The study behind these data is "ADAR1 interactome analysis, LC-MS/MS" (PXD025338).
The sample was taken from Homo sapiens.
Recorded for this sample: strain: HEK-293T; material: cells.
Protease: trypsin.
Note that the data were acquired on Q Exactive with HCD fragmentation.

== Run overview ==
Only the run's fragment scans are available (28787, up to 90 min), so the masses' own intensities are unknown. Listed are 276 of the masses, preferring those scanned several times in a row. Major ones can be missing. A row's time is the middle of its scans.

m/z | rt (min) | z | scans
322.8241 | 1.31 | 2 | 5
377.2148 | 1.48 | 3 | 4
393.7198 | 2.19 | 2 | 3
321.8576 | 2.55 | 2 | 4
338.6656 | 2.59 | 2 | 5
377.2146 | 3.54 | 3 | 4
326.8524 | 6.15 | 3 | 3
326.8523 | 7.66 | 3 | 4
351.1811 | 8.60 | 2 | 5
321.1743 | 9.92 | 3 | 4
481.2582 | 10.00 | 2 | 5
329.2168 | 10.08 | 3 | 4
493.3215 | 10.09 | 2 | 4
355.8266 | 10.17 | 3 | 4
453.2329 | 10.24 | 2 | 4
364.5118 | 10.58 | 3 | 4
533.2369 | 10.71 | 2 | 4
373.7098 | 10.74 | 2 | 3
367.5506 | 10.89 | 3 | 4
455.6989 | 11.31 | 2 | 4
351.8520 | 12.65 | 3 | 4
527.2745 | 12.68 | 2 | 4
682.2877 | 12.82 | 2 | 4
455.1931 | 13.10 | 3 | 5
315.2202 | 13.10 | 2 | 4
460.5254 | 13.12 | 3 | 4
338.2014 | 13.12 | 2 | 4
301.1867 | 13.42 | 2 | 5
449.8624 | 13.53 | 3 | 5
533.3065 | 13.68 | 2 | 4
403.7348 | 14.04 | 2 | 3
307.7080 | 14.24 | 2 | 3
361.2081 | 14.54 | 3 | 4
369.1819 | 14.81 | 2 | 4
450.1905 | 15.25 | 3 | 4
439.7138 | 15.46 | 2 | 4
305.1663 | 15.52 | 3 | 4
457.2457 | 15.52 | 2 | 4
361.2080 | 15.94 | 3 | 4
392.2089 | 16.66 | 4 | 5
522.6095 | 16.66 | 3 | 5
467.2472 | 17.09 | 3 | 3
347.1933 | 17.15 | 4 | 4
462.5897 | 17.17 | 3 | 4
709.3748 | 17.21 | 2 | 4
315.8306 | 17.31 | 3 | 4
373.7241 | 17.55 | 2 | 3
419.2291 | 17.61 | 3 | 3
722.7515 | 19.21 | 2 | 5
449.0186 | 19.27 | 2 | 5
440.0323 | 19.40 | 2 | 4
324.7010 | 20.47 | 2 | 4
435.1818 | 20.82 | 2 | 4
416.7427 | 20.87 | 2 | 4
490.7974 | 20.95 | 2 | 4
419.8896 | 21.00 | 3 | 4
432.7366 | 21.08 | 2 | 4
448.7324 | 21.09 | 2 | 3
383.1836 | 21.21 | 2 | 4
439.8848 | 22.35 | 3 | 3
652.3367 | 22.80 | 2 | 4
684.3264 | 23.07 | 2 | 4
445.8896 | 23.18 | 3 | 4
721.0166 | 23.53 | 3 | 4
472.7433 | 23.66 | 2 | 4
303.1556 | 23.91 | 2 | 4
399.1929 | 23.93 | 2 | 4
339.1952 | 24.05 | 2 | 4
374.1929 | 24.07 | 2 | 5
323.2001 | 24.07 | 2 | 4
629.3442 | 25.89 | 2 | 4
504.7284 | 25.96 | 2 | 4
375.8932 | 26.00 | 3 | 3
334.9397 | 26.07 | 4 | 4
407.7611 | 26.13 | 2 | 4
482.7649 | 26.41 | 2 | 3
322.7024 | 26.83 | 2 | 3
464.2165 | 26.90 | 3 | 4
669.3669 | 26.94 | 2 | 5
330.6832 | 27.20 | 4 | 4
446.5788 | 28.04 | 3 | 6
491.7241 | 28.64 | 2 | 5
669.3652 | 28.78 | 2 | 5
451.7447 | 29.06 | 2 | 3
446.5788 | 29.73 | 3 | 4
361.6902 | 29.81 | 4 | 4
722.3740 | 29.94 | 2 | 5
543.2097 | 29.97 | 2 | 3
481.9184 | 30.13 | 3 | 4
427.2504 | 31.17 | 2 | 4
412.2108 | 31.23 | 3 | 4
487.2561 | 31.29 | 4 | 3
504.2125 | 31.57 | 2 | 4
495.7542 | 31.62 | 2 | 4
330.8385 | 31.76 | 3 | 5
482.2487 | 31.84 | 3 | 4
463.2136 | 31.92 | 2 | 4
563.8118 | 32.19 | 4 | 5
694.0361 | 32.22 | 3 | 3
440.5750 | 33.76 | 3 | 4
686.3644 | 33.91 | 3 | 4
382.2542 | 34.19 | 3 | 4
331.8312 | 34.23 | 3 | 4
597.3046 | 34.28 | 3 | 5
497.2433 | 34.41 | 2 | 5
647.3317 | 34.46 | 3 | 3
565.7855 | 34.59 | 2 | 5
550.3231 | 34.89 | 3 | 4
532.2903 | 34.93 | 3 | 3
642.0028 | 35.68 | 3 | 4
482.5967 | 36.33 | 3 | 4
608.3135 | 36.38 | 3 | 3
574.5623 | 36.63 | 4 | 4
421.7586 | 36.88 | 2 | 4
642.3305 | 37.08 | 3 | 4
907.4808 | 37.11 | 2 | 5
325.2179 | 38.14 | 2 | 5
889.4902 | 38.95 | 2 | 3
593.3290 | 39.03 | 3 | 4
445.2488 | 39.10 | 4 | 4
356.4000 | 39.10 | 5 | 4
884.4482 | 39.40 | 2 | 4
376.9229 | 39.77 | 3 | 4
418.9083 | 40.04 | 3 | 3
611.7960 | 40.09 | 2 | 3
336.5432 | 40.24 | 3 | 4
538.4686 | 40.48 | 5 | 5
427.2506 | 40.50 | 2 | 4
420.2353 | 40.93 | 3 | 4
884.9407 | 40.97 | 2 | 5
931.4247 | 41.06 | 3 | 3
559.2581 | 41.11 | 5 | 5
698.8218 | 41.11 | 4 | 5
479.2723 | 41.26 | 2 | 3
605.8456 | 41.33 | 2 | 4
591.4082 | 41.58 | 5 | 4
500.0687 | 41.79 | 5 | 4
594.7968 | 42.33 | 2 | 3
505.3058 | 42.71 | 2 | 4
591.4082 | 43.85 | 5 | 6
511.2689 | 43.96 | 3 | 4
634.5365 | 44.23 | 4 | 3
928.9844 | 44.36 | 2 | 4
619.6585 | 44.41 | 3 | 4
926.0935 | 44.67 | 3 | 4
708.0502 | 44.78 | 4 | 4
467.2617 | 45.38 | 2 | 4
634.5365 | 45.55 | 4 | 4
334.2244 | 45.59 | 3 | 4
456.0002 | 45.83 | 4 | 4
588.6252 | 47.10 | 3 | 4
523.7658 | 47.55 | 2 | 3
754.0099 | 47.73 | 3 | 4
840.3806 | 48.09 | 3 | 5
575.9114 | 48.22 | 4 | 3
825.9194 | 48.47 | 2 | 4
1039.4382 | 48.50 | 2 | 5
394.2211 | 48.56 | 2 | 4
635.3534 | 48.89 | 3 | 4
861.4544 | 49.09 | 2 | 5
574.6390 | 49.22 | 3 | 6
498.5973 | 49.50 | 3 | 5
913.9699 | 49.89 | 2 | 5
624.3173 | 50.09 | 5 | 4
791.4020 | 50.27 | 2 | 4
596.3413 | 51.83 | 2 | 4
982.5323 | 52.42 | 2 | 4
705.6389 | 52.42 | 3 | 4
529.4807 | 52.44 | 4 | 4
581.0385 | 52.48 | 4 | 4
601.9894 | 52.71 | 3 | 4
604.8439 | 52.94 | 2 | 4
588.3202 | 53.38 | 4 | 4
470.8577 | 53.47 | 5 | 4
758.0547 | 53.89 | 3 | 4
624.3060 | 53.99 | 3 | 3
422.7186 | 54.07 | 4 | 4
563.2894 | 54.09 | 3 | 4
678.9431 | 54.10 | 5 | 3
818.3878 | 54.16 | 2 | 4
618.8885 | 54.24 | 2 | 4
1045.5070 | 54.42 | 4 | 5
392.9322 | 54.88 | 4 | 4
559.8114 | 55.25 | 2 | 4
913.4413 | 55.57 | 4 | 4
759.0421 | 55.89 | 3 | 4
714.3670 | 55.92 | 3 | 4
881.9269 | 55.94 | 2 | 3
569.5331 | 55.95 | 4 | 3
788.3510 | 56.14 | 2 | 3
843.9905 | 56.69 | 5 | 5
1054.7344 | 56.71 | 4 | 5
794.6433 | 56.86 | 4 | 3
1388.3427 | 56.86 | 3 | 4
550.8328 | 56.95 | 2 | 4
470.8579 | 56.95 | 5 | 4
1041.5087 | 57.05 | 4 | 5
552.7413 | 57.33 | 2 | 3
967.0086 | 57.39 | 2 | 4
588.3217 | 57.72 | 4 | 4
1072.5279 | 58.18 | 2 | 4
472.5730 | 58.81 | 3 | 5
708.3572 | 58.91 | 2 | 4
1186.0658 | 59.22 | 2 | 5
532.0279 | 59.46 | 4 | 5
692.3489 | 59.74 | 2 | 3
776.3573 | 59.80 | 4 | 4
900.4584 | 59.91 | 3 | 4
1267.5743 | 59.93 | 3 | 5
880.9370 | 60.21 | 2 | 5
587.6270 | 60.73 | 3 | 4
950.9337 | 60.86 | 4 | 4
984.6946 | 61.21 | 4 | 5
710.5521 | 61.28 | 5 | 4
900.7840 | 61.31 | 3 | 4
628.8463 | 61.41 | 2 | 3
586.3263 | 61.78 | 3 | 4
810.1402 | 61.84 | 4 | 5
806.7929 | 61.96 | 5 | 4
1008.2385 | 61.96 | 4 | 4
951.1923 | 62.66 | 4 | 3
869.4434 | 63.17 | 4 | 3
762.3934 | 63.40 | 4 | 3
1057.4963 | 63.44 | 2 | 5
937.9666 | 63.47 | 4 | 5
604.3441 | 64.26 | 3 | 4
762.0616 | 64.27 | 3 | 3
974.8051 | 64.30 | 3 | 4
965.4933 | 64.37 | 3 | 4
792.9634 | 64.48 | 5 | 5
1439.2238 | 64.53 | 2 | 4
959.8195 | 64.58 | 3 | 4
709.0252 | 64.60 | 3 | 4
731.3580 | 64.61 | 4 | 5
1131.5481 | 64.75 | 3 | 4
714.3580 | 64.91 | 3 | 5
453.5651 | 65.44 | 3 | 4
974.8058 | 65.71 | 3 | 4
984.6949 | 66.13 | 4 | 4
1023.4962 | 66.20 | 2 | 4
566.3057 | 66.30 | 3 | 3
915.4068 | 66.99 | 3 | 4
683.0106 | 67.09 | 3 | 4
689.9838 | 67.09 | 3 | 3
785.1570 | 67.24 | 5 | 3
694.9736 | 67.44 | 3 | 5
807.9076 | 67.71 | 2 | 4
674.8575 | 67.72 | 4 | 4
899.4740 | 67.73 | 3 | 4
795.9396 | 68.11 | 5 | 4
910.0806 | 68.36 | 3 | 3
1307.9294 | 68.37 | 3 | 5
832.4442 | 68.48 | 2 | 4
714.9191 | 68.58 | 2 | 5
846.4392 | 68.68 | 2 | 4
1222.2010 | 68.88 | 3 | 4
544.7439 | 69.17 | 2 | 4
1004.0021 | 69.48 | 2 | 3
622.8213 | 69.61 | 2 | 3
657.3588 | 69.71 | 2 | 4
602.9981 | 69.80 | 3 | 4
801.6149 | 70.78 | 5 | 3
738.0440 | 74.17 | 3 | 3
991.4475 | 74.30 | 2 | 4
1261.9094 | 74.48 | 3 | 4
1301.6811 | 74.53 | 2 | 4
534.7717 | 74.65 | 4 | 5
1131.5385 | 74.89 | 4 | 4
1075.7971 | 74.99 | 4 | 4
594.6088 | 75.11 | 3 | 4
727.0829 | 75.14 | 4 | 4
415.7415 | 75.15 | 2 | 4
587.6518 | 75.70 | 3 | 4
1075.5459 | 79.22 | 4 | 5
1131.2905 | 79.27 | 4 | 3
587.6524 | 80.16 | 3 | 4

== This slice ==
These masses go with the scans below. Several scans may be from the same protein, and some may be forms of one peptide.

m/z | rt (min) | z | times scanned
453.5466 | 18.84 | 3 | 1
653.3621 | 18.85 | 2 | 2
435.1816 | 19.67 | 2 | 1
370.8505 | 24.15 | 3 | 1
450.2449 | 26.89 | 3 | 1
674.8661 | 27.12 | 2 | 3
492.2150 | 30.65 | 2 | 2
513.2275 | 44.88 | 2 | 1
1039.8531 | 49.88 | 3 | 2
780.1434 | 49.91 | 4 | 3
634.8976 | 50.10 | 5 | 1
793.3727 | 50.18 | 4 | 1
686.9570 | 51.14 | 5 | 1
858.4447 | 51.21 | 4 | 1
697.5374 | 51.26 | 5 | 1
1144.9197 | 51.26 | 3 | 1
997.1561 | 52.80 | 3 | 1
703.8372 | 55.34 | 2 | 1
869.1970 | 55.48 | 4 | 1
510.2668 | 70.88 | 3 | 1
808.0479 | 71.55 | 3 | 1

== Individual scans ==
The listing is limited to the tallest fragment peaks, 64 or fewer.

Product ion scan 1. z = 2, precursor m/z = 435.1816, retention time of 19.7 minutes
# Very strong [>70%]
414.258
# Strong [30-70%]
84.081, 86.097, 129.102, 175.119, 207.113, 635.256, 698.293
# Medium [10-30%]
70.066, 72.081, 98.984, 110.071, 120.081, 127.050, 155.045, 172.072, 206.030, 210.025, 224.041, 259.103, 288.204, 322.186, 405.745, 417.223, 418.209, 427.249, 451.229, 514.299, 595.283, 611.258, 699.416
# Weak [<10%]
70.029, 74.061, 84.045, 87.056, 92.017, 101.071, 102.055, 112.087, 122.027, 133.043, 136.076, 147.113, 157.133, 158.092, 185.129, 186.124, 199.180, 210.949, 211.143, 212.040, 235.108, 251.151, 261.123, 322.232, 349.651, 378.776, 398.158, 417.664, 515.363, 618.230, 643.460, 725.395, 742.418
Possible identities: {"GNSC[+57.0215]EFR": "98%"}
Peak annotations: E-H2O immonium (84.045); N immonium (87.056); E immonium (102.055); R-NH3 immonium (112.087); F immonium (120.081); C(cam) immonium (133.043); b2-NH3 (155.045); y1-NH3 (158.092); b2 (172.072); y1 (175.119); b3 (259.103); y2 (322.186); y5++ (349.651); y6-NH3++ (398.158); y3 (451.229); y4 (611.258); y5 (698.293)

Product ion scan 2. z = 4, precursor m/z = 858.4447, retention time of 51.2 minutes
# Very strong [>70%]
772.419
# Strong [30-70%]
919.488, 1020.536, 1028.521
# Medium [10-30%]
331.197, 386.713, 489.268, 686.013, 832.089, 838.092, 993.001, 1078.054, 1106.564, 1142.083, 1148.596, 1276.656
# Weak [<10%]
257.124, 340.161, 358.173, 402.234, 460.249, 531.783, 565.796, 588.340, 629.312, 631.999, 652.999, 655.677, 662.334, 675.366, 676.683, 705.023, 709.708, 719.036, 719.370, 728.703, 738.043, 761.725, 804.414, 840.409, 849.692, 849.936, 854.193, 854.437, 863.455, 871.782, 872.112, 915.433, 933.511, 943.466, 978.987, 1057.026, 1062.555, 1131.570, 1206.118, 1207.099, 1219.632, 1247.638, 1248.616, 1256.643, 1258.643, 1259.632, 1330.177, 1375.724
Possible identities: {"LLSKEGPAHEPKFQYC[+57.0215]VAVGAQTFPSVSAPSK": "99%"}
Peak annotations: int GAQ (257.124); y3 (331.197); int GAQT (358.173); y8++ (386.713); y4 (402.234); y9++ (460.249); y5 (489.268); b10++ (531.783); y11-H2O++ (565.796); y6 (588.340); b16+++ (629.312); b17+++ (662.334); y7 (675.366); b18+++ (686.013); b19+++ (719.036); b19+++ iso1 (719.370); b20+++ (738.043); b21+++ (761.725); y8 (772.419); b22+++ (804.414); b23+++ (838.092); prec-NH3++++ (854.193); b15-H2O++ (854.437); b15++ (863.455); y9 (919.488); b9 (933.511); b16++ (943.466); b17++ (993.001); y10 (1020.536); b18++ (1028.521); b10 (1062.555); b19++ (1078.054); b20++ (1106.564); y11-NH3 (1131.570); b21++ (1142.083); y11 (1148.596); b22++ (1206.118); y12 (1219.632); b23-H2O++ (1247.638); b23++ (1256.643); y13-H2O (1258.643); y13-NH3 (1259.632); y13 (1276.656); b24++ (1330.177); y14 (1375.724)

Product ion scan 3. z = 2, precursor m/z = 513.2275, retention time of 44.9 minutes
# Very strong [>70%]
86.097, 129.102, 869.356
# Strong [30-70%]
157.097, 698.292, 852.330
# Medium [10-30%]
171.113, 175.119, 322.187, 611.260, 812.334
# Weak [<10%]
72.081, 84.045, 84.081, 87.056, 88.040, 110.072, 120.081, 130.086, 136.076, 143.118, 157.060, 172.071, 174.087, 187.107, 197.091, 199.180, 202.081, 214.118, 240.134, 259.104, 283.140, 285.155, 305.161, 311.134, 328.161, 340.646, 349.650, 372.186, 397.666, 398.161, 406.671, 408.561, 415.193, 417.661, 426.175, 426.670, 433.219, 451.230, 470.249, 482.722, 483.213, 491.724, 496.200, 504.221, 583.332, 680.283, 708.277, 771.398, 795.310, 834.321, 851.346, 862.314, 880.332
Relative to scan 1, this peptide measures about 156.09 Da heavier. Shared peaks include that scan's y1, y2, y3, y4, y5 and y5++. Moved by the same mass: scan 1's b2 to 328.161 (b3 here), b3 to 415.193 (b4 here).
Possible identities: {"[+43.0058]-LGNSC[+57.0215]EFR": "85%"}
Peak annotations: E-H2O immonium (84.045); L/I immonium (86.097); N immonium (87.056); F immonium (120.081); a1 (129.102); b1 (157.097); int GN (172.071); int NS-CO (174.087); y1 (175.119); int NS (202.081); b2 (214.118); int GNS (259.104); y2-NH3 (305.161); b3-NH3 (311.134); y2 (322.187); b3 (328.161); y5-H2O++ (340.646); y5++ (349.650); y6-H2O++ (397.666); y6++ (406.671); b4 (415.193); y7-H2O++ (426.175); y7-NH3++ (426.670); y3-H2O (433.219); y3 (451.230); prec-H2O++ (504.221); y4 (611.260); y5-H2O (680.283); y5 (698.292); y6-NH3 (795.310); y6 (812.334); y7-NH3 (852.330); y7 (869.356)

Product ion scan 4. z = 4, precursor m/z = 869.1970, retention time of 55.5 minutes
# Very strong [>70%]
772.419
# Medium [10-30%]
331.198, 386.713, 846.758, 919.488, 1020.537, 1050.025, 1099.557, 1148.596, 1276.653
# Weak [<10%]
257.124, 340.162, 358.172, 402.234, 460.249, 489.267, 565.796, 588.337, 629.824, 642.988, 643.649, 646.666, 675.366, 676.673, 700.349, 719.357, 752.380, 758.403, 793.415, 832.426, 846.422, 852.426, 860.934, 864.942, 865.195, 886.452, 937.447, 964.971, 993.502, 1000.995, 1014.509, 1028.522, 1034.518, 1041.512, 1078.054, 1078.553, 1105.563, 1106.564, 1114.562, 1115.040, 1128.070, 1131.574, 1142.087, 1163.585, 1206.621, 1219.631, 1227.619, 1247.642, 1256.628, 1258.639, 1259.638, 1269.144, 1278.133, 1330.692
Relative to scan 2, this peptide measures about 43.01 Da heavier. Recurring here: that scan's y8, y8++, y9, y9++, y10, y11, y12 and y13. Moved by the same mass, divided by the ion's charge: scan 2's b10 to 1105.563, b16++ to 964.971, b16+++ to 643.649, b17++ to 1014.509, b17+++ to 676.673.
Possible identities: {"LLSK[+43.0058]EGPAHEPKFQYC[+57.0215]VAVGAQTFPSVSAPSK": "60%", "[+43.0058]-LLSKEGPAHEPKFQYC[+57.0215]VAVGAQTFPSVSAPSK": "15%"}
Peak annotations (first sequence): int GAQ (257.124); y3 (331.198); int K[+43.0058]EG-H2O (340.162); int K[+43.0058]EG (358.172); y8++ (386.713); y4 (402.234); y9++ (460.249); y5 (489.267); y11-H2O++ (565.796); y6 (588.337); y13-H2O++ (629.824); b16+++ (643.649); y7 (675.366); b17+++ (676.673); b18+++ (700.349); b20+++ (752.380); y8 (772.419); b23+++ (852.426); prec-NH3++++ (864.942); prec-NH3++++ iso1 (865.195); y9 (919.488); b16++ (964.971); b17++ (1014.509); y10 (1020.537); b18-NH3++ (1041.512); b18++ (1050.025); b19++ (1099.557); b10 (1105.563); b10 iso1 (1106.564); b20++ (1128.070); y11-NH3 (1131.574); y11 (1148.596); b21++ (1163.585); y12 (1219.631); b22++ (1227.619); y13-H2O (1258.639); y13-NH3 (1259.638); b23-H2O++ (1269.144); y13 (1276.653); b23++ (1278.133)

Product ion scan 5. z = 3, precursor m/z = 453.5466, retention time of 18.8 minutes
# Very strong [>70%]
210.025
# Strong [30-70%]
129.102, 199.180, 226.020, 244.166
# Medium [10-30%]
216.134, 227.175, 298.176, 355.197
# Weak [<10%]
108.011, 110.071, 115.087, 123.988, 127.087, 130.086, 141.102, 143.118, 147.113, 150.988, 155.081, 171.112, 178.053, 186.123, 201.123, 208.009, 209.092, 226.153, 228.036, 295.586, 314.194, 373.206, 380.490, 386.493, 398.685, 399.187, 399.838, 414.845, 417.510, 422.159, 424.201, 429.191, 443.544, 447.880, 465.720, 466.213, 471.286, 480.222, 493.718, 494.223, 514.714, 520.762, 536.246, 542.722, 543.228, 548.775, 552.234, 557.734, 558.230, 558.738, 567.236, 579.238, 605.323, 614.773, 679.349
Possible identities: {"LLSKEGPAHEPK with an iron(III) ion in place of three protons (+52.911 Da) (unlocalised)": "30%"}
Peak annotations: H immonium (110.071); y1-H2O (129.102); y1-NH3 (130.086); y1 (147.113); a2 (199.180); y2-H2O (226.153); b2 (227.175); y2 (244.166); y3-H2O (355.197); y3 (373.206); b9++ (493.718); y10-H2O++ (557.734)

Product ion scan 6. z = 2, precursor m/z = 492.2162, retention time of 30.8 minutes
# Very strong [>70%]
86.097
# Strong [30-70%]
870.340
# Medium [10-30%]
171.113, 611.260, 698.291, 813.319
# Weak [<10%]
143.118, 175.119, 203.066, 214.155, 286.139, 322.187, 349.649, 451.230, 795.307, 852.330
Relative to scan 3, this peptide measures about 42.02 Da lighter. Recurring here: that scan's y1, y2, y3, y4, y5 and y5++. Shifted by that mass: scan 3's b3 to 286.139.
Possible identities: {"LGN[+0.9840]SC[+57.0215]EFR": "99%"}
Peak annotations: L/I immonium (86.097); a2 (143.118); b2 (171.113); y1 (175.119); int N[+0.9840]S (203.066); b3 (286.139); y2 (322.187); y5++ (349.649); y3 (451.230); y4 (611.260); y5 (698.291); y6-H2O (795.307); y6 (813.319); y7-H2O (852.330); y7 (870.340)

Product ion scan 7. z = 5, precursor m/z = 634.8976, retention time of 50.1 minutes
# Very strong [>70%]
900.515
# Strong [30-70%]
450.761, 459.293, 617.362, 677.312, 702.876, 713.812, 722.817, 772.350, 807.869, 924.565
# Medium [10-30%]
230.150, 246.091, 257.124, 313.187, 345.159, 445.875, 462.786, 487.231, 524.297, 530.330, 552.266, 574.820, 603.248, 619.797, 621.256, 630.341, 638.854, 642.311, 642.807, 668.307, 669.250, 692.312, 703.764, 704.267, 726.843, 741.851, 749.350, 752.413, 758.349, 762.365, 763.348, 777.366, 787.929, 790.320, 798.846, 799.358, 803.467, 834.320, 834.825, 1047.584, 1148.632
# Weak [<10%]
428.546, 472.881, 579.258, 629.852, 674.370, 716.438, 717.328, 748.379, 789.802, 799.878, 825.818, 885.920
Possible identities: no reliable match

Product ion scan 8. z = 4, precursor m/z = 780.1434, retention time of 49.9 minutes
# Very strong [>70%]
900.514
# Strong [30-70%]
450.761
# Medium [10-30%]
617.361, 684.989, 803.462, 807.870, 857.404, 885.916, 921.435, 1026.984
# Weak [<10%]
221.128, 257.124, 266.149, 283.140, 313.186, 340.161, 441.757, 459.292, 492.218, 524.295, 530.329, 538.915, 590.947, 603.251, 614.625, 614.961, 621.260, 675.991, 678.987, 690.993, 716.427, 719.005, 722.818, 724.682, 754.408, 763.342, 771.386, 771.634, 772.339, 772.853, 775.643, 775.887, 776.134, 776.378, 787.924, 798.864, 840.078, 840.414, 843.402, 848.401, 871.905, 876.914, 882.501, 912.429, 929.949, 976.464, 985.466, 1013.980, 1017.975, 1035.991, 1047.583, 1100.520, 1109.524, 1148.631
Possible identities: {"EGPAHEPKFQYC[+57.0215]VAVGAQTFPSVSAPSKK": "99%"}
Peak annotations: int GAQ (257.124); int PSK (313.186); y9-H2O++ (441.757); y9++ (450.761); y4 (459.292); b5 (492.218); y10++ (524.295); y5 (530.329); b14+++ (538.915); b16+++ (590.947); b6-H2O (603.251); b17+++ (614.625); b17+++ iso1 (614.961); y6 (617.361); b6 (621.260); b19+++ (690.993); y7 (716.427); b12++ (722.818); b13-H2O++ (763.342); prec-H2O++++ (775.643); prec-NH3++++ (775.887); prec-NH3++++ iso1 (776.134); prec-NH3++++ iso2 (776.378); y16++ (787.924); b14-H2O++ (798.864); y8 (803.462); b14++ (807.870); b15-H2O++ (848.401); b15++ (857.404); b16-H2O++ (876.914); y9-H2O (882.501); b16++ (885.916); y9 (900.514); b17-H2O++ (912.429); b17++ (921.435); b18++ (985.466); b19-H2O++ (1026.984); b19++ (1035.991); y10 (1047.583); b20-H2O++ (1100.520); b20++ (1109.524); y11 (1148.631)

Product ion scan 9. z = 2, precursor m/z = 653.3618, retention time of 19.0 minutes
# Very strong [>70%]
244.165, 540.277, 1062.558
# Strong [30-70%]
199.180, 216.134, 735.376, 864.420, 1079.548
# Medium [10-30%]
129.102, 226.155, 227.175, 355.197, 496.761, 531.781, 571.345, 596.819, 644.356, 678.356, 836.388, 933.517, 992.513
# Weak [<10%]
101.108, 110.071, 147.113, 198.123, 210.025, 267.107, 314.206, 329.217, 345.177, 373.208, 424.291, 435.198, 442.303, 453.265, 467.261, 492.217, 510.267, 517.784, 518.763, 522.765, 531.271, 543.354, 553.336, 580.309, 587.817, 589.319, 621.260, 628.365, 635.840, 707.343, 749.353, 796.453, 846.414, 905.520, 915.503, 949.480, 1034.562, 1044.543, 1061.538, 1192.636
Relative to scan 2, this peptide measures about 2125.04 Da lighter. The peaks in common include that scan's b9, b10 and b10++.
Possible identities: {"LLSKEGPAHEPK": "99%"}
Peak annotations: K immonium (101.108); H immonium (110.071); y1-H2O (129.102); y1 (147.113); int SK-H2O (198.123); a2 (199.180); int SK (216.134); y2-H2O (226.155); b2 (227.175); y2 (244.165); int HE (267.107); b3 (314.206); int LSK (329.217); int SKE (345.177); y3-H2O (355.197); y3 (373.208); b4-H2O (424.291); int PAHE (435.198); b4 (442.303); b9++ (467.261); y9++ (496.761); y4 (510.267); y10-H2O++ (531.271); b10++ (531.781); y10++ (540.277); a5 (543.354); b5-H2O (553.336); b5 (571.345); b11++ (580.309); y11-H2O++ (587.817); y11++ (596.819); b6 (628.365); prec-H2O++ (644.356); y6 (678.356); y7 (735.376); b8 (796.453); y8-H2O (846.414); y8 (864.420); a9 (905.520); b9-H2O (915.503); b9 (933.517); y9 (992.513); a10 (1034.562); b10-H2O (1044.543); y10-H2O (1061.538); b10 (1062.558); y10 (1079.548); y11 (1192.636)

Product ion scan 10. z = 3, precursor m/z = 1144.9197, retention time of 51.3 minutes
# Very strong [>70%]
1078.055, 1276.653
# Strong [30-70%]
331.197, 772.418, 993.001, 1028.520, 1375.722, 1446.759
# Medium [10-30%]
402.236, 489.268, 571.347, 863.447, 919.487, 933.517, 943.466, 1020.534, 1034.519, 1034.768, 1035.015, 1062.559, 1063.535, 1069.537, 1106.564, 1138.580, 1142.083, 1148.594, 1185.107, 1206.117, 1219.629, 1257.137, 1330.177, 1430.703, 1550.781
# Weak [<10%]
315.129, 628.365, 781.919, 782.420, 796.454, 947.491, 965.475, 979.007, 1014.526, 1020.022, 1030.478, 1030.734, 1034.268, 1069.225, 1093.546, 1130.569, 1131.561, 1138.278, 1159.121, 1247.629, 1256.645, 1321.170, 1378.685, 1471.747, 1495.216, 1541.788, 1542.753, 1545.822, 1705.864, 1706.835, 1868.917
Possible identities: {"LLSKEGPAHEPKFQYC[+57.0215]VAVGAQTFPSVSAPSK via the M+2 peak": "99%"}
Peak annotations: y3 (331.197); y4 (402.236); y5 (489.268); b5 (571.347); b6 (628.365); y8 (772.418); b14++ (781.919); b14++ iso1 (782.420); b8 (796.454); b15++ (863.447); y9 (919.487); b9 (933.517); b16++ (943.466); b17++ (993.001); y10 (1020.534); b18++ (1028.520); b10 (1062.559); b19-NH3++ (1069.537); b19++ (1078.055); b20++ (1106.564); y11-NH3 (1131.561); prec-NH3+++ (1138.580); b21++ (1142.083); y11 (1148.594); y22++ (1185.107); b22++ (1206.117); y12 (1219.629); b23-H2O++ (1247.629); b23++ (1256.645); b23++ iso1 (1257.137); y13 (1276.653); b24-H2O++ (1321.170); b24++ (1330.177); y14 (1375.722); b25++ (1378.685); y27++ (1430.703); y15 (1446.759); b27++ (1471.747); y28++ (1495.216); b29-H2O++ (1541.788); y16 (1545.822); b29++ (1550.781); y17 (1705.864); y18 (1868.917)

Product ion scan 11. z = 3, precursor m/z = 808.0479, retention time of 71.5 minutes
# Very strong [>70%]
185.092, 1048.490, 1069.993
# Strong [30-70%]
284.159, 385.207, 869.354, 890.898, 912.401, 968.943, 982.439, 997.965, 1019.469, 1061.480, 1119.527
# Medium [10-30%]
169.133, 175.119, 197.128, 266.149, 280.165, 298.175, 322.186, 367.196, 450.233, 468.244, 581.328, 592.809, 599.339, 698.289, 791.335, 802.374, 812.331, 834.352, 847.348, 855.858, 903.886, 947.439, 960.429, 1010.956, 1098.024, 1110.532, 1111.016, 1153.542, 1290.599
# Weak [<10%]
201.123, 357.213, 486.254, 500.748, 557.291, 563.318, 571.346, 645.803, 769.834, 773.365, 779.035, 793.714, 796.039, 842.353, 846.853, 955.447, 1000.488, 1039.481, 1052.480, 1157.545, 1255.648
Compared with scan 3, the neutral mass is about 1396.68 Da heavier. Recurring here: that scan's y1, y2, y5, y6 and y7.
Possible identities: {"SPVTTLLEC[+57.0215]MHK[+43.0058]LGNSC[+57.0215]EFR": "85%"}
Peak annotations: int PV-CO (169.133); y1 (175.119); b2 (185.092); int PV (197.128); int VT (201.123); b3-H2O (266.149); int PVT-H2O (280.165); b3 (284.159); int PVT (298.175); y2 (322.186); a4 (357.213); b4-H2O (367.196); b4 (385.207); b5-H2O (468.244); b5 (486.254); a6 (571.346); b6-H2O (581.328); b6 (599.339); y10++ (645.803); y5 (698.289); y19+++ (779.035); y12++ (791.335); prec-NH3+++ (802.374); y6 (812.331); y13-H2O++ (846.853); y13-NH3++ (847.348); y13++ (855.858); y7 (869.354); y14-NH3++ (903.886); y14++ (912.401); y15-NH3++ (960.429); y15++ (968.943); y8 (982.439); y16-NH3++ (1010.956); y16++ (1019.469); y17-NH3++ (1061.480); y17++ (1069.993); y18-NH3++ (1111.016); y18++ (1119.527); y9 (1153.542); y10 (1290.599)

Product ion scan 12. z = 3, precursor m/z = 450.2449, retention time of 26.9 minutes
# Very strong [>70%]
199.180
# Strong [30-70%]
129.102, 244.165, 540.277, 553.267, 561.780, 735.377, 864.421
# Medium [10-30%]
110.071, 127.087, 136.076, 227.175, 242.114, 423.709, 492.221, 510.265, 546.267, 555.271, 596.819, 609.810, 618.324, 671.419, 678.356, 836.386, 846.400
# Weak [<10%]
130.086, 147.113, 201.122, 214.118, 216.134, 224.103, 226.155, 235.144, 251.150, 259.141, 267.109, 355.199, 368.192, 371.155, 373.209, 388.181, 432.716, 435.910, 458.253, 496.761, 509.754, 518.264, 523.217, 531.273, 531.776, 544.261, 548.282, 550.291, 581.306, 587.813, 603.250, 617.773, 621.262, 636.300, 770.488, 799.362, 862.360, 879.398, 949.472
Against scan 9, the neutral mass is about 43.00 Da heavier. The peaks in common include that scan's b2, y1, y2, y3, y4, y6, y7 and y8. Shifted by that mass, divided by the ion's charge: that scan's y9++ to 518.264, y10++ to 561.780, y11++ to 618.324.
Possible identities: {"LLSK[+43.0058]EGPAHEPK": "85%"}
Peak annotations: H immonium (110.071); y1-H2O (129.102); y1-NH3 (130.086); y1 (147.113); a2 (199.180); int LS (201.122); y2-H2O (226.155); b2 (227.175); y2 (244.165); int SK[+43.0058] (259.141); int HE (267.109); y3-H2O (355.199); y7++ (368.192); y3 (373.209); int SK[+43.0058]E (388.181); y8-H2O++ (423.709); y8++ (432.716); y9-NH3++ (509.754); y4 (510.265); y9++ (518.264); y10-NH3++ (553.267); y10++ (561.780); y5 (581.306); y11-NH3++ (609.810); y11++ (618.324); y6 (678.356); y7 (735.377); y8 (864.421)

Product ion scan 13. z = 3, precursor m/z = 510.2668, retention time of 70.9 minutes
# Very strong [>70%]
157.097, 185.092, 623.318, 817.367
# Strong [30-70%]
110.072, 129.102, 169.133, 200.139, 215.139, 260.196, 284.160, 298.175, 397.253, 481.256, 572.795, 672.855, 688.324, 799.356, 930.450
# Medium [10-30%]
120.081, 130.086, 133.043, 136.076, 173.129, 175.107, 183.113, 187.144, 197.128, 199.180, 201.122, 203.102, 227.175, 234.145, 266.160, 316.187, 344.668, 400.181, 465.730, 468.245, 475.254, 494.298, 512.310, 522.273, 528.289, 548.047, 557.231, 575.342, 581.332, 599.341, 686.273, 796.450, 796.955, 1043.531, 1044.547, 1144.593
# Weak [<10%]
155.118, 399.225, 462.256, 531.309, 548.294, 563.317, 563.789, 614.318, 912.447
Relative to scan 11, the neutral mass is about 893.34 Da lighter. Shared peaks include scan 11's b2, b3 and b6. Moved by the same mass, divided by the ion's charge: that scan's y9 to 260.196 (y2 here), y10 to 397.253 (y3 here), y12++ to 344.668 (y5++ here), y14++ to 465.730 (y7++ here), y15++ to 522.273 (y8++ here).
Possible identities: {"SPVTTLLEC[+57.0215]MHKL": "99%"}
Peak annotations: H immonium (110.072); C(cam) immonium (133.043); a2 (157.097); int PV-CO (169.133); int VT-CO (173.129); int TT-CO (175.107); int VT-H2O (183.113); b2 (185.092); int TL-CO (187.144); int PV (197.128); int LL-CO (199.180); int VT (201.122); int TT (203.102); int TL (215.139); int LL (227.175); y2 (260.196); int HK (266.160); b3 (284.160); int PVT (298.175); int TTL (316.187); y5++ (344.668); y3 (397.253); int PVTT (399.225); y6-H2O++ (400.181); y7++ (465.730); b5-H2O (468.245); y12+++ (481.256); int PVTTL (512.310); y8++ (522.273); y4 (528.289); int C[+57.0215]MHK (557.231); y9-H2O++ (563.789); y9++ (572.795); b6-H2O (581.332); b6 (599.341); y10-H2O++ (614.318); y10++ (623.318); y11++ (672.855); y5 (688.324); y6-H2O (799.356); y6 (817.367); y7-H2O (912.447); y7 (930.450); y8 (1043.531); y9 (1144.593)

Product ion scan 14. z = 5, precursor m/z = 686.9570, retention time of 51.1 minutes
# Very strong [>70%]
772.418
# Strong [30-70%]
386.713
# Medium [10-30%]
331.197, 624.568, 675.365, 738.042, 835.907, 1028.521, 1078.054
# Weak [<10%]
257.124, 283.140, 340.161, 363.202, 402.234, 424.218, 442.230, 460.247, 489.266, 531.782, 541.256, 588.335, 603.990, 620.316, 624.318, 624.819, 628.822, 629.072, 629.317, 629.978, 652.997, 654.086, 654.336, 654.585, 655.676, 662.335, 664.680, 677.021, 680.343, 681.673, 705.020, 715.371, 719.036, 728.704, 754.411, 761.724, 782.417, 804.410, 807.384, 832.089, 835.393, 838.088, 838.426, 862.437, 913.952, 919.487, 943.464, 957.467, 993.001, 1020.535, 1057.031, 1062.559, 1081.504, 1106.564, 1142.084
Same neutral mass as scan 2, at another charge and at about the same time. The peaks in common include scan 2's y5, y6, y7, y8, y8++, y9, y9++ and y10.
Possible identities: {"LLSKEGPAHEPKFQYC[+57.0215]VAVGAQTFPSVSAPSK": "90%"}
Peak annotations: int GAQ (257.124); y3 (331.197); y8++ (386.713); y4 (402.234); int PSVSA (442.230); y9++ (460.247); y5 (489.266); b10++ (531.782); y6 (588.335); y29^5 (624.318); b16+++ (629.317); b17+++ (662.335); y7 (675.365); y15-NH3++ (715.371); b19+++ (719.036); b20+++ (738.042); y8-H2O (754.411); b21+++ (761.724); y8 (772.418); b22+++ (804.410); b23+++ (838.088); b23+++ iso1 (838.426); y9 (919.487); b16++ (943.464); b17++ (993.001); y10 (1020.535); b18++ (1028.521); b10 (1062.559); b19++ (1078.054); b20++ (1106.564); b21++ (1142.084)

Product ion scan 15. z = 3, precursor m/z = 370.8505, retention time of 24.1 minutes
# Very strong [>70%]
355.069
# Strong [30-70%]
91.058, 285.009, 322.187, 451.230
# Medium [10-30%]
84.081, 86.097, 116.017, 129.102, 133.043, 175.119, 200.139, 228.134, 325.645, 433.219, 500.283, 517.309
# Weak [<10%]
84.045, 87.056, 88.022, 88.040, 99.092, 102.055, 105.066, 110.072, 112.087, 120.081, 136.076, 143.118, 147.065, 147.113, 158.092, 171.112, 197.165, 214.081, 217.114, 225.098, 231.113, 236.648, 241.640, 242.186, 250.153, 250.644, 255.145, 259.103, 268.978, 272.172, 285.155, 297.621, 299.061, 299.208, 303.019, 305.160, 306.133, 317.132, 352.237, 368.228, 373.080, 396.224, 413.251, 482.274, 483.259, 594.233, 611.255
Compared with scan 1, this peptide measures about 241.18 Da heavier. The peaks in common include that scan's y1, y2, y3 and y4. Moved by the same mass: scan 1's b2 to 413.251 (b4 here), b3 to 500.283 (b5 here).
Possible identities: {"KLGNSC[+57.0215]EFR": "99%"}
Peak annotations: E-H2O immonium (84.045); K-NH3 immonium (84.081); L/I immonium (86.097); N immonium (87.056); E immonium (102.055); R-NH3 immonium (112.087); F immonium (120.081); C(cam) immonium (133.043); y1-NH3 (158.092); y1 (175.119); y3-H2O++ (217.114); b5-H2O++ (241.640); b2 (242.186); b5++ (250.644); int GNS (259.103); int LGN (285.155); y4-NH3++ (297.621); b3 (299.208); y2-NH3 (305.160); y4++ (306.133); y2 (322.187); b4-NH3 (396.224); b4 (413.251); y3-H2O (433.219); y3 (451.230); b5-H2O (482.274); b5-NH3 (483.259); b5 (500.283); y4-NH3 (594.233); y4 (611.255)

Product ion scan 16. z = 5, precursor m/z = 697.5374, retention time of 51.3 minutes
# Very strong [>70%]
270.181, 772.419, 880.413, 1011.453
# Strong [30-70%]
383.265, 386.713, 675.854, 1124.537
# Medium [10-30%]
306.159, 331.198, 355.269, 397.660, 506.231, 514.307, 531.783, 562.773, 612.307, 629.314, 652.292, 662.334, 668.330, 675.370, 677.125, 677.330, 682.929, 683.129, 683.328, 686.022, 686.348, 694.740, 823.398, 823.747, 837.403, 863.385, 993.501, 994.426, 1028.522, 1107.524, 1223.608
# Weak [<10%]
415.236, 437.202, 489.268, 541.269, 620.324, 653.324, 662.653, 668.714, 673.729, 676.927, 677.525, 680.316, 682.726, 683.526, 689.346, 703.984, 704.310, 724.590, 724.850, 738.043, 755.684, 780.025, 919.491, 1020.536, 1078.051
Possible identities: no reliable match

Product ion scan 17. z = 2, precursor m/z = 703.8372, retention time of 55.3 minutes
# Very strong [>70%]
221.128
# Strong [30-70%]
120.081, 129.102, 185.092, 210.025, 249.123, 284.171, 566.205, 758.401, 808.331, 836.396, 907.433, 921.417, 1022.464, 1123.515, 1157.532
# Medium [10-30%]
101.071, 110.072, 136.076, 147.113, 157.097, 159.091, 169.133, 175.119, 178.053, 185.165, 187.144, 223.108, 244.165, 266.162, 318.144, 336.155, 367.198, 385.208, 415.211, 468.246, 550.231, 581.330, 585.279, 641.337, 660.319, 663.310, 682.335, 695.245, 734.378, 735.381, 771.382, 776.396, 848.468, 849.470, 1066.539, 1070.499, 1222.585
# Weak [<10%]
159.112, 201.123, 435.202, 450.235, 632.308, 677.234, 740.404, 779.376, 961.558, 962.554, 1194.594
Relative to scan 13, the neutral mass is about 122.12 Da lighter. Recurring here: that scan's b2. Shifted by that mass: scan 13's y5 to 566.205 (y4 here), y6 to 695.245 (y5 here), y7 to 808.331 (y6 here), y8 to 921.417 (y7 here), y9 to 1022.464 (y8 here).
Possible identities: {"SPVTTLLEC[+47.9847]MHK": "90%"}
Peak annotations: H immonium (110.072); y1-H2O (129.102); y1 (147.113); a2 (157.097); b2 (185.092); y2-H2O (266.162); y2 (284.171); b4-H2O (367.198); b4 (385.208); y3 (415.211); b5-H2O (468.246); y4 (566.205); b6-H2O (581.330); y11++ (660.319); y5-H2O (677.234); y5 (695.245); y6 (808.331); y7 (921.417); y8 (1022.464); y10 (1222.585)

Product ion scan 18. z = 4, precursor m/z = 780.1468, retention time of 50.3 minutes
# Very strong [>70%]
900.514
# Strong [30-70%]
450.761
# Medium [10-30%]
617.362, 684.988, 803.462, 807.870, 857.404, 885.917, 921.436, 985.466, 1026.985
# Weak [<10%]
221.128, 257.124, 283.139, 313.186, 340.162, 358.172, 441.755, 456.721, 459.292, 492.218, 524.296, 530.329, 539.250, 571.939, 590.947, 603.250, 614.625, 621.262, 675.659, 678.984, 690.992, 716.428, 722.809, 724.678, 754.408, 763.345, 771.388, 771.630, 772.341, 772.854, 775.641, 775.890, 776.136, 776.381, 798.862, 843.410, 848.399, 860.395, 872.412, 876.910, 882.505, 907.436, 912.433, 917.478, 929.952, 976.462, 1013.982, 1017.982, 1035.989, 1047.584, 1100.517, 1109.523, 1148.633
The same precursor as scan 8 and at about the same time. Shared peaks include that scan's y6, y7, y8, y9, y9++, y10, y10++ and y11.
Possible identities: {"EGPAHEPKFQYC[+57.0215]VAVGAQTFPSVSAPSKK": "90%"}
Peak annotations: int GAQ (257.124); int PSK (313.186); int GAQT (358.172); y9-H2O++ (441.755); y9++ (450.761); y4 (459.292); b5 (492.218); y10++ (524.296); y5 (530.329); b15+++ (571.939); b16+++ (590.947); b6-H2O (603.250); b17+++ (614.625); y6 (617.362); b6 (621.262); b19+++ (690.992); y7 (716.428); b13-H2O++ (763.345); prec-H2O++++ (775.641); prec-NH3++++ (775.890); prec-NH3++++ iso1 (776.136); prec-NH3++++ iso2 (776.381); b14-H2O++ (798.862); y8 (803.462); b14++ (807.870); b15-H2O++ (848.399); b15++ (857.404); b16-H2O++ (876.910); y9-H2O (882.505); b16++ (885.917); y9 (900.514); b17-H2O++ (912.433); y18++ (917.478); b17++ (921.436); b18++ (985.466); b19-H2O++ (1026.985); b19++ (1035.989); y10 (1047.584); b20-H2O++ (1100.517); b20++ (1109.523); y11 (1148.633)

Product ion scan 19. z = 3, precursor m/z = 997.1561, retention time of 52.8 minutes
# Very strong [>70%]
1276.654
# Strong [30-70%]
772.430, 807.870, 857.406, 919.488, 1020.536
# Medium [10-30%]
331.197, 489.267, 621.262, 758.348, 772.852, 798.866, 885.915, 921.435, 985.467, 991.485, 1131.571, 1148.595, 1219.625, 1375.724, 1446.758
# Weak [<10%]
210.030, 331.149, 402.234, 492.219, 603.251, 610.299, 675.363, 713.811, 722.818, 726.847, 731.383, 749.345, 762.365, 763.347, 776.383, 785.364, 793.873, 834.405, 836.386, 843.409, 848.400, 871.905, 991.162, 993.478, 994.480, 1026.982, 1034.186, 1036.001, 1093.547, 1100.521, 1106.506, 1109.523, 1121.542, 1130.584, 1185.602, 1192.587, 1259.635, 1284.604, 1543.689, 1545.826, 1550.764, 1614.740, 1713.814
Against scan 8, this peptide measures about 128.10 Da lighter. Shared peaks include scan 8's b6, b12++, b14++, b15++, b16++, b17++, b18++ and b20++. Shifted by that mass: that scan's y4 to 331.197 (y3 here), y5 to 402.234 (y4 here), y6 to 489.267 (y5 here), y8 to 675.363 (y7 here), y10 to 919.488 (y9 here).
Possible identities: {"EGPAHEPKFQYC[+57.0215]VAVGAQTFPSVSAPSK": "99%"}
Peak annotations: y3 (331.197); y4 (402.234); y5 (489.267); b5 (492.219); b6-H2O (603.251); b6 (621.262); y7 (675.363); b12-H2O++ (713.811); b12++ (722.818); b13-H2O++ (763.347); b14-H2O++ (798.866); b14++ (807.870); b15-H2O++ (848.400); b15++ (857.406); b16++ (885.915); y9 (919.488); b17++ (921.435); b18++ (985.467); prec-NH3+++ (991.485); b9 (993.478); y10 (1020.536); b19-H2O++ (1026.982); a10 (1093.547); b20-H2O++ (1100.521); b20++ (1109.523); b10 (1121.542); y11-H2O (1130.584); y11-NH3 (1131.571); y11 (1148.595); y12 (1219.625); y13-NH3 (1259.635); y13 (1276.654); b11 (1284.604); y14 (1375.724); y15 (1446.758); b13 (1543.689); y16 (1545.826); b14 (1614.740); b15 (1713.814)

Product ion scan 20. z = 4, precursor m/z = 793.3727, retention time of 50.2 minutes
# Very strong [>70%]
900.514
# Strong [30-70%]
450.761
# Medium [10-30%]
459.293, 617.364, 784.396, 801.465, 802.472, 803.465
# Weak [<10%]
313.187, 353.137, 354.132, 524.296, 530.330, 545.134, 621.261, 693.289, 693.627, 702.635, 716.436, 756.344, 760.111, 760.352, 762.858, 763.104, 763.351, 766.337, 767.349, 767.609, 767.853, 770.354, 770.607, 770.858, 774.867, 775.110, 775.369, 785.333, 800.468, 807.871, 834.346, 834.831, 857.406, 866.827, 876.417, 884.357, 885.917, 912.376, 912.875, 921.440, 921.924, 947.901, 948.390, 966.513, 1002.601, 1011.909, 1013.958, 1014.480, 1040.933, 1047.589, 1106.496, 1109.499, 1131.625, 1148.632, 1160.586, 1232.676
Possible identities: no peptide assigned

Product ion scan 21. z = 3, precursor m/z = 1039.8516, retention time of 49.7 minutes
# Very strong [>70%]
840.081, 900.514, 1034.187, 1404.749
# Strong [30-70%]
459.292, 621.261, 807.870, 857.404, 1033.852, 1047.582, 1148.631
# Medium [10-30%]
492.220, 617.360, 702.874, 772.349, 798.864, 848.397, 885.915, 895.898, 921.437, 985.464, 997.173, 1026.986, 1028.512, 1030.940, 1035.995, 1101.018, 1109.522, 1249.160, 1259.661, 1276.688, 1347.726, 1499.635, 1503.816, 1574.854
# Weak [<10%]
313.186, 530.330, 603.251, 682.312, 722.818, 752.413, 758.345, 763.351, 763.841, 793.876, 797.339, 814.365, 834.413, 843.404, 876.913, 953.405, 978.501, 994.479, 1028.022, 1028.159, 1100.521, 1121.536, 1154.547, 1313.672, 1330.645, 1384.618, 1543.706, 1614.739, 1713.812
Same neutral mass as scan 8, at another charge and at about the same time. The peaks in common include that scan's b19++, b20++, y4, y5, y6, y9, y10 and y11.
Possible identities: {"EGPAHEPKFQYC[+57.0215]VAVGAQTFPSVSAPSKK": "99%"}
Peak annotations: int PSK (313.186); y4 (459.292); b5 (492.220); y5 (530.330); b6-H2O (603.251); y6 (617.360); b6 (621.261); y14++ (702.874); b12++ (722.818); y15++ (752.413); b13-H2O++ (763.351); b13-NH3++ (763.841); b13++ (772.349); b14-H2O++ (798.864); b14++ (807.870); b15-H2O++ (848.397); b15++ (857.404); b16-H2O++ (876.913); b16++ (885.915); y9 (900.514); b17++ (921.437); b18++ (985.464); b19-H2O++ (1026.986); prec-H2O+++ (1033.852); prec-NH3+++ (1034.187); b19++ (1035.995); y10 (1047.582); b20-H2O++ (1100.521); b20-NH3++ (1101.018); b20++ (1109.522); b10 (1121.536); y11 (1148.631); y12-NH3 (1259.661); y12 (1276.688); y24++ (1313.672); y13 (1347.726); y14 (1404.749); y15 (1503.816); b13 (1543.706); y16 (1574.854); b14 (1614.739); b15 (1713.812)

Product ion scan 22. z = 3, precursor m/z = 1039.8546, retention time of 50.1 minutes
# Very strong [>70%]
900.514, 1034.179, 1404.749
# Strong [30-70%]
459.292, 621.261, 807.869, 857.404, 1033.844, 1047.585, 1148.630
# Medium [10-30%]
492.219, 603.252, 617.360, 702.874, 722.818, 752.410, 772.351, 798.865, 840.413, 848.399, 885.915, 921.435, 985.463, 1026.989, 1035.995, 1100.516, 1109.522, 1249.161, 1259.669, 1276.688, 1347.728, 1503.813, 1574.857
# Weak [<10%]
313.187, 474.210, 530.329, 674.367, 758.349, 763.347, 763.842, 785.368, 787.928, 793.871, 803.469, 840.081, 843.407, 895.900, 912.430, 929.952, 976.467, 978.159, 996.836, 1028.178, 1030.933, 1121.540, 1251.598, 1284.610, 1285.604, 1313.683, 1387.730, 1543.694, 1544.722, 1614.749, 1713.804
Same neutral mass as scan 8, at another charge and at about the same time. Shared peaks include scan 8's y4, y5, y6, y8, y9, y10, y11 and y16++.
Possible identities: {"EGPAHEPKFQYC[+57.0215]VAVGAQTFPSVSAPSKK": "99%"}
Peak annotations: int PSK (313.187); y4 (459.292); b5-H2O (474.210); b5 (492.219); y5 (530.329); b6-H2O (603.252); y6 (617.360); b6 (621.261); y13++ (674.367); y14++ (702.874); b12++ (722.818); y15++ (752.410); b13-H2O++ (763.347); b13-NH3++ (763.842); b13++ (772.351); y16++ (787.928); b14-H2O++ (798.865); y8 (803.469); b14++ (807.869); b15-H2O++ (848.399); b15++ (857.404); b16++ (885.915); y9 (900.514); b17-H2O++ (912.430); b17++ (921.435); b18++ (985.463); y28+++ (996.836); b19-H2O++ (1026.989); prec-H2O+++ (1033.844); prec-NH3+++ (1034.179); b19++ (1035.995); y10 (1047.585); b20-H2O++ (1100.516); b20++ (1109.522); b10 (1121.540); y11 (1148.630); y12-NH3 (1259.669); y12 (1276.688); b11 (1284.610); b24-H2O++ (1285.604); y13 (1347.728); y14-NH3 (1387.730); y14 (1404.749); y15 (1503.813); b13 (1543.694); y16 (1574.857); b14 (1614.749); b15 (1713.804)

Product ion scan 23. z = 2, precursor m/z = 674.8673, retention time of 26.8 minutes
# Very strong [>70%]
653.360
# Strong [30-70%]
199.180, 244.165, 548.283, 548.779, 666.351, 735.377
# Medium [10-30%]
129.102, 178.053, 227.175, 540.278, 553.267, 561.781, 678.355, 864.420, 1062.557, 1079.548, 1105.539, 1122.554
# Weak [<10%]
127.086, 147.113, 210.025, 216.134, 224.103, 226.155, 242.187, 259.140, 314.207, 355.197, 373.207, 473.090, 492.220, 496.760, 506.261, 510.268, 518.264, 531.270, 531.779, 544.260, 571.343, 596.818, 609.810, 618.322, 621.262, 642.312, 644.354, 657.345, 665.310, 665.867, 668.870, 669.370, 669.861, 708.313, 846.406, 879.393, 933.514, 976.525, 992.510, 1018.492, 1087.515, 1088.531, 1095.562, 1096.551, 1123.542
Same neutral mass as scan 12, at another charge and at about the same time. Shared peaks include that scan's y3, y4, y6, y7, y8, y9++, y10++ and y11++.
Possible identities: {"LLSK[+43.0058]EGPAHEPK": "90%"}
Peak annotations: y1-H2O (129.102); y1 (147.113); a2 (199.180); y2-H2O (226.155); b2 (227.175); y2 (244.165); int SK[+43.0058] (259.140); b3 (314.207); y3-H2O (355.197); y3 (373.207); y4 (510.268); y9++ (518.264); y10-NH3++ (553.267); y10++ (561.781); y11-NH3++ (609.810); y11++ (618.322); b6-H2O (653.360); prec-NH3++ (666.351); y6 (678.355); y7 (735.377); y8-H2O (846.406); y8 (864.420); b9 (976.525); y9-NH3 (1018.492); b10-NH3 (1088.531); y10 (1122.554)

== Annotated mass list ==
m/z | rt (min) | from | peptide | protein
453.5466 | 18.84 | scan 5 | LLSKEGPAHEPK with an iron(III) ion in place of three protons (+52.911 Da) (unlocalised) (only a guess) | ADAR, if the peptide is right
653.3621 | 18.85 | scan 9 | LLSKEGPAHEPK | ADAR
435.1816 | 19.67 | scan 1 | GNSC[+57.0215]EFR | ADAR
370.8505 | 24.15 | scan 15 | KLGNSC[+57.0215]EFR | ADAR
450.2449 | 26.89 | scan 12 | LLSK[+43.0058]EGPAHEPK | ADAR
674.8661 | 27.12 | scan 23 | LLSK[+43.0058]EGPAHEPK | ADAR
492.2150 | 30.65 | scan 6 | LGN[+0.9840]SC[+57.0215]EFR | ADAR
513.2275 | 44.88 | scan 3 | [+43.0058]-LGNSC[+57.0215]EFR | ADAR
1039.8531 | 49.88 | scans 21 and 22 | EGPAHEPKFQYC[+57.0215]VAVGAQTFPSVSAPSKK | ADAR
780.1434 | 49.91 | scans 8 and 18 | EGPAHEPKFQYC[+57.0215]VAVGAQTFPSVSAPSKK | ADAR
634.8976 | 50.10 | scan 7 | unlabelled | -
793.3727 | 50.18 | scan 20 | unlabelled | -
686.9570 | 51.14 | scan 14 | LLSKEGPAHEPKFQYC[+57.0215]VAVGAQTFPSVSAPSK | ADAR
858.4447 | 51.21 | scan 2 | LLSKEGPAHEPKFQYC[+57.0215]VAVGAQTFPSVSAPSK | ADAR
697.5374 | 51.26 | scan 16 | unlabelled | -
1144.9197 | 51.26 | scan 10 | LLSKEGPAHEPKFQYC[+57.0215]VAVGAQTFPSVSAPSK via the M+2 peak | ADAR
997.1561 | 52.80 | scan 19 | EGPAHEPKFQYC[+57.0215]VAVGAQTFPSVSAPSK | ADAR
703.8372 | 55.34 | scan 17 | SPVTTLLEC[+47.9847]MHK | ADAR
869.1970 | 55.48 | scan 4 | LLSK[+43.0058]EGPAHEPKFQYC[+57.0215]VAVGAQTFPSVSAPSK (uncertain) | ADAR, if the peptide is right
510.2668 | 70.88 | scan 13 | SPVTTLLEC[+57.0215]MHKL | ADAR
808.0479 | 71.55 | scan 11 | SPVTTLLEC[+57.0215]MHK[+43.0058]LGNSC[+57.0215]EFR | ADAR

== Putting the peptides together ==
- Scans 1, 2, 3, 6, 8, 9, 10, 11, 12, 13, 14, 15, 17, 18, 19, 21, 22 and 23: 10 peptides of Double-stranded RNA-specific adenosine deaminase (ADAR, P55265). These scans cover residues 614-666 of its 1226 residues. Scans 4 and 5 may belong here too.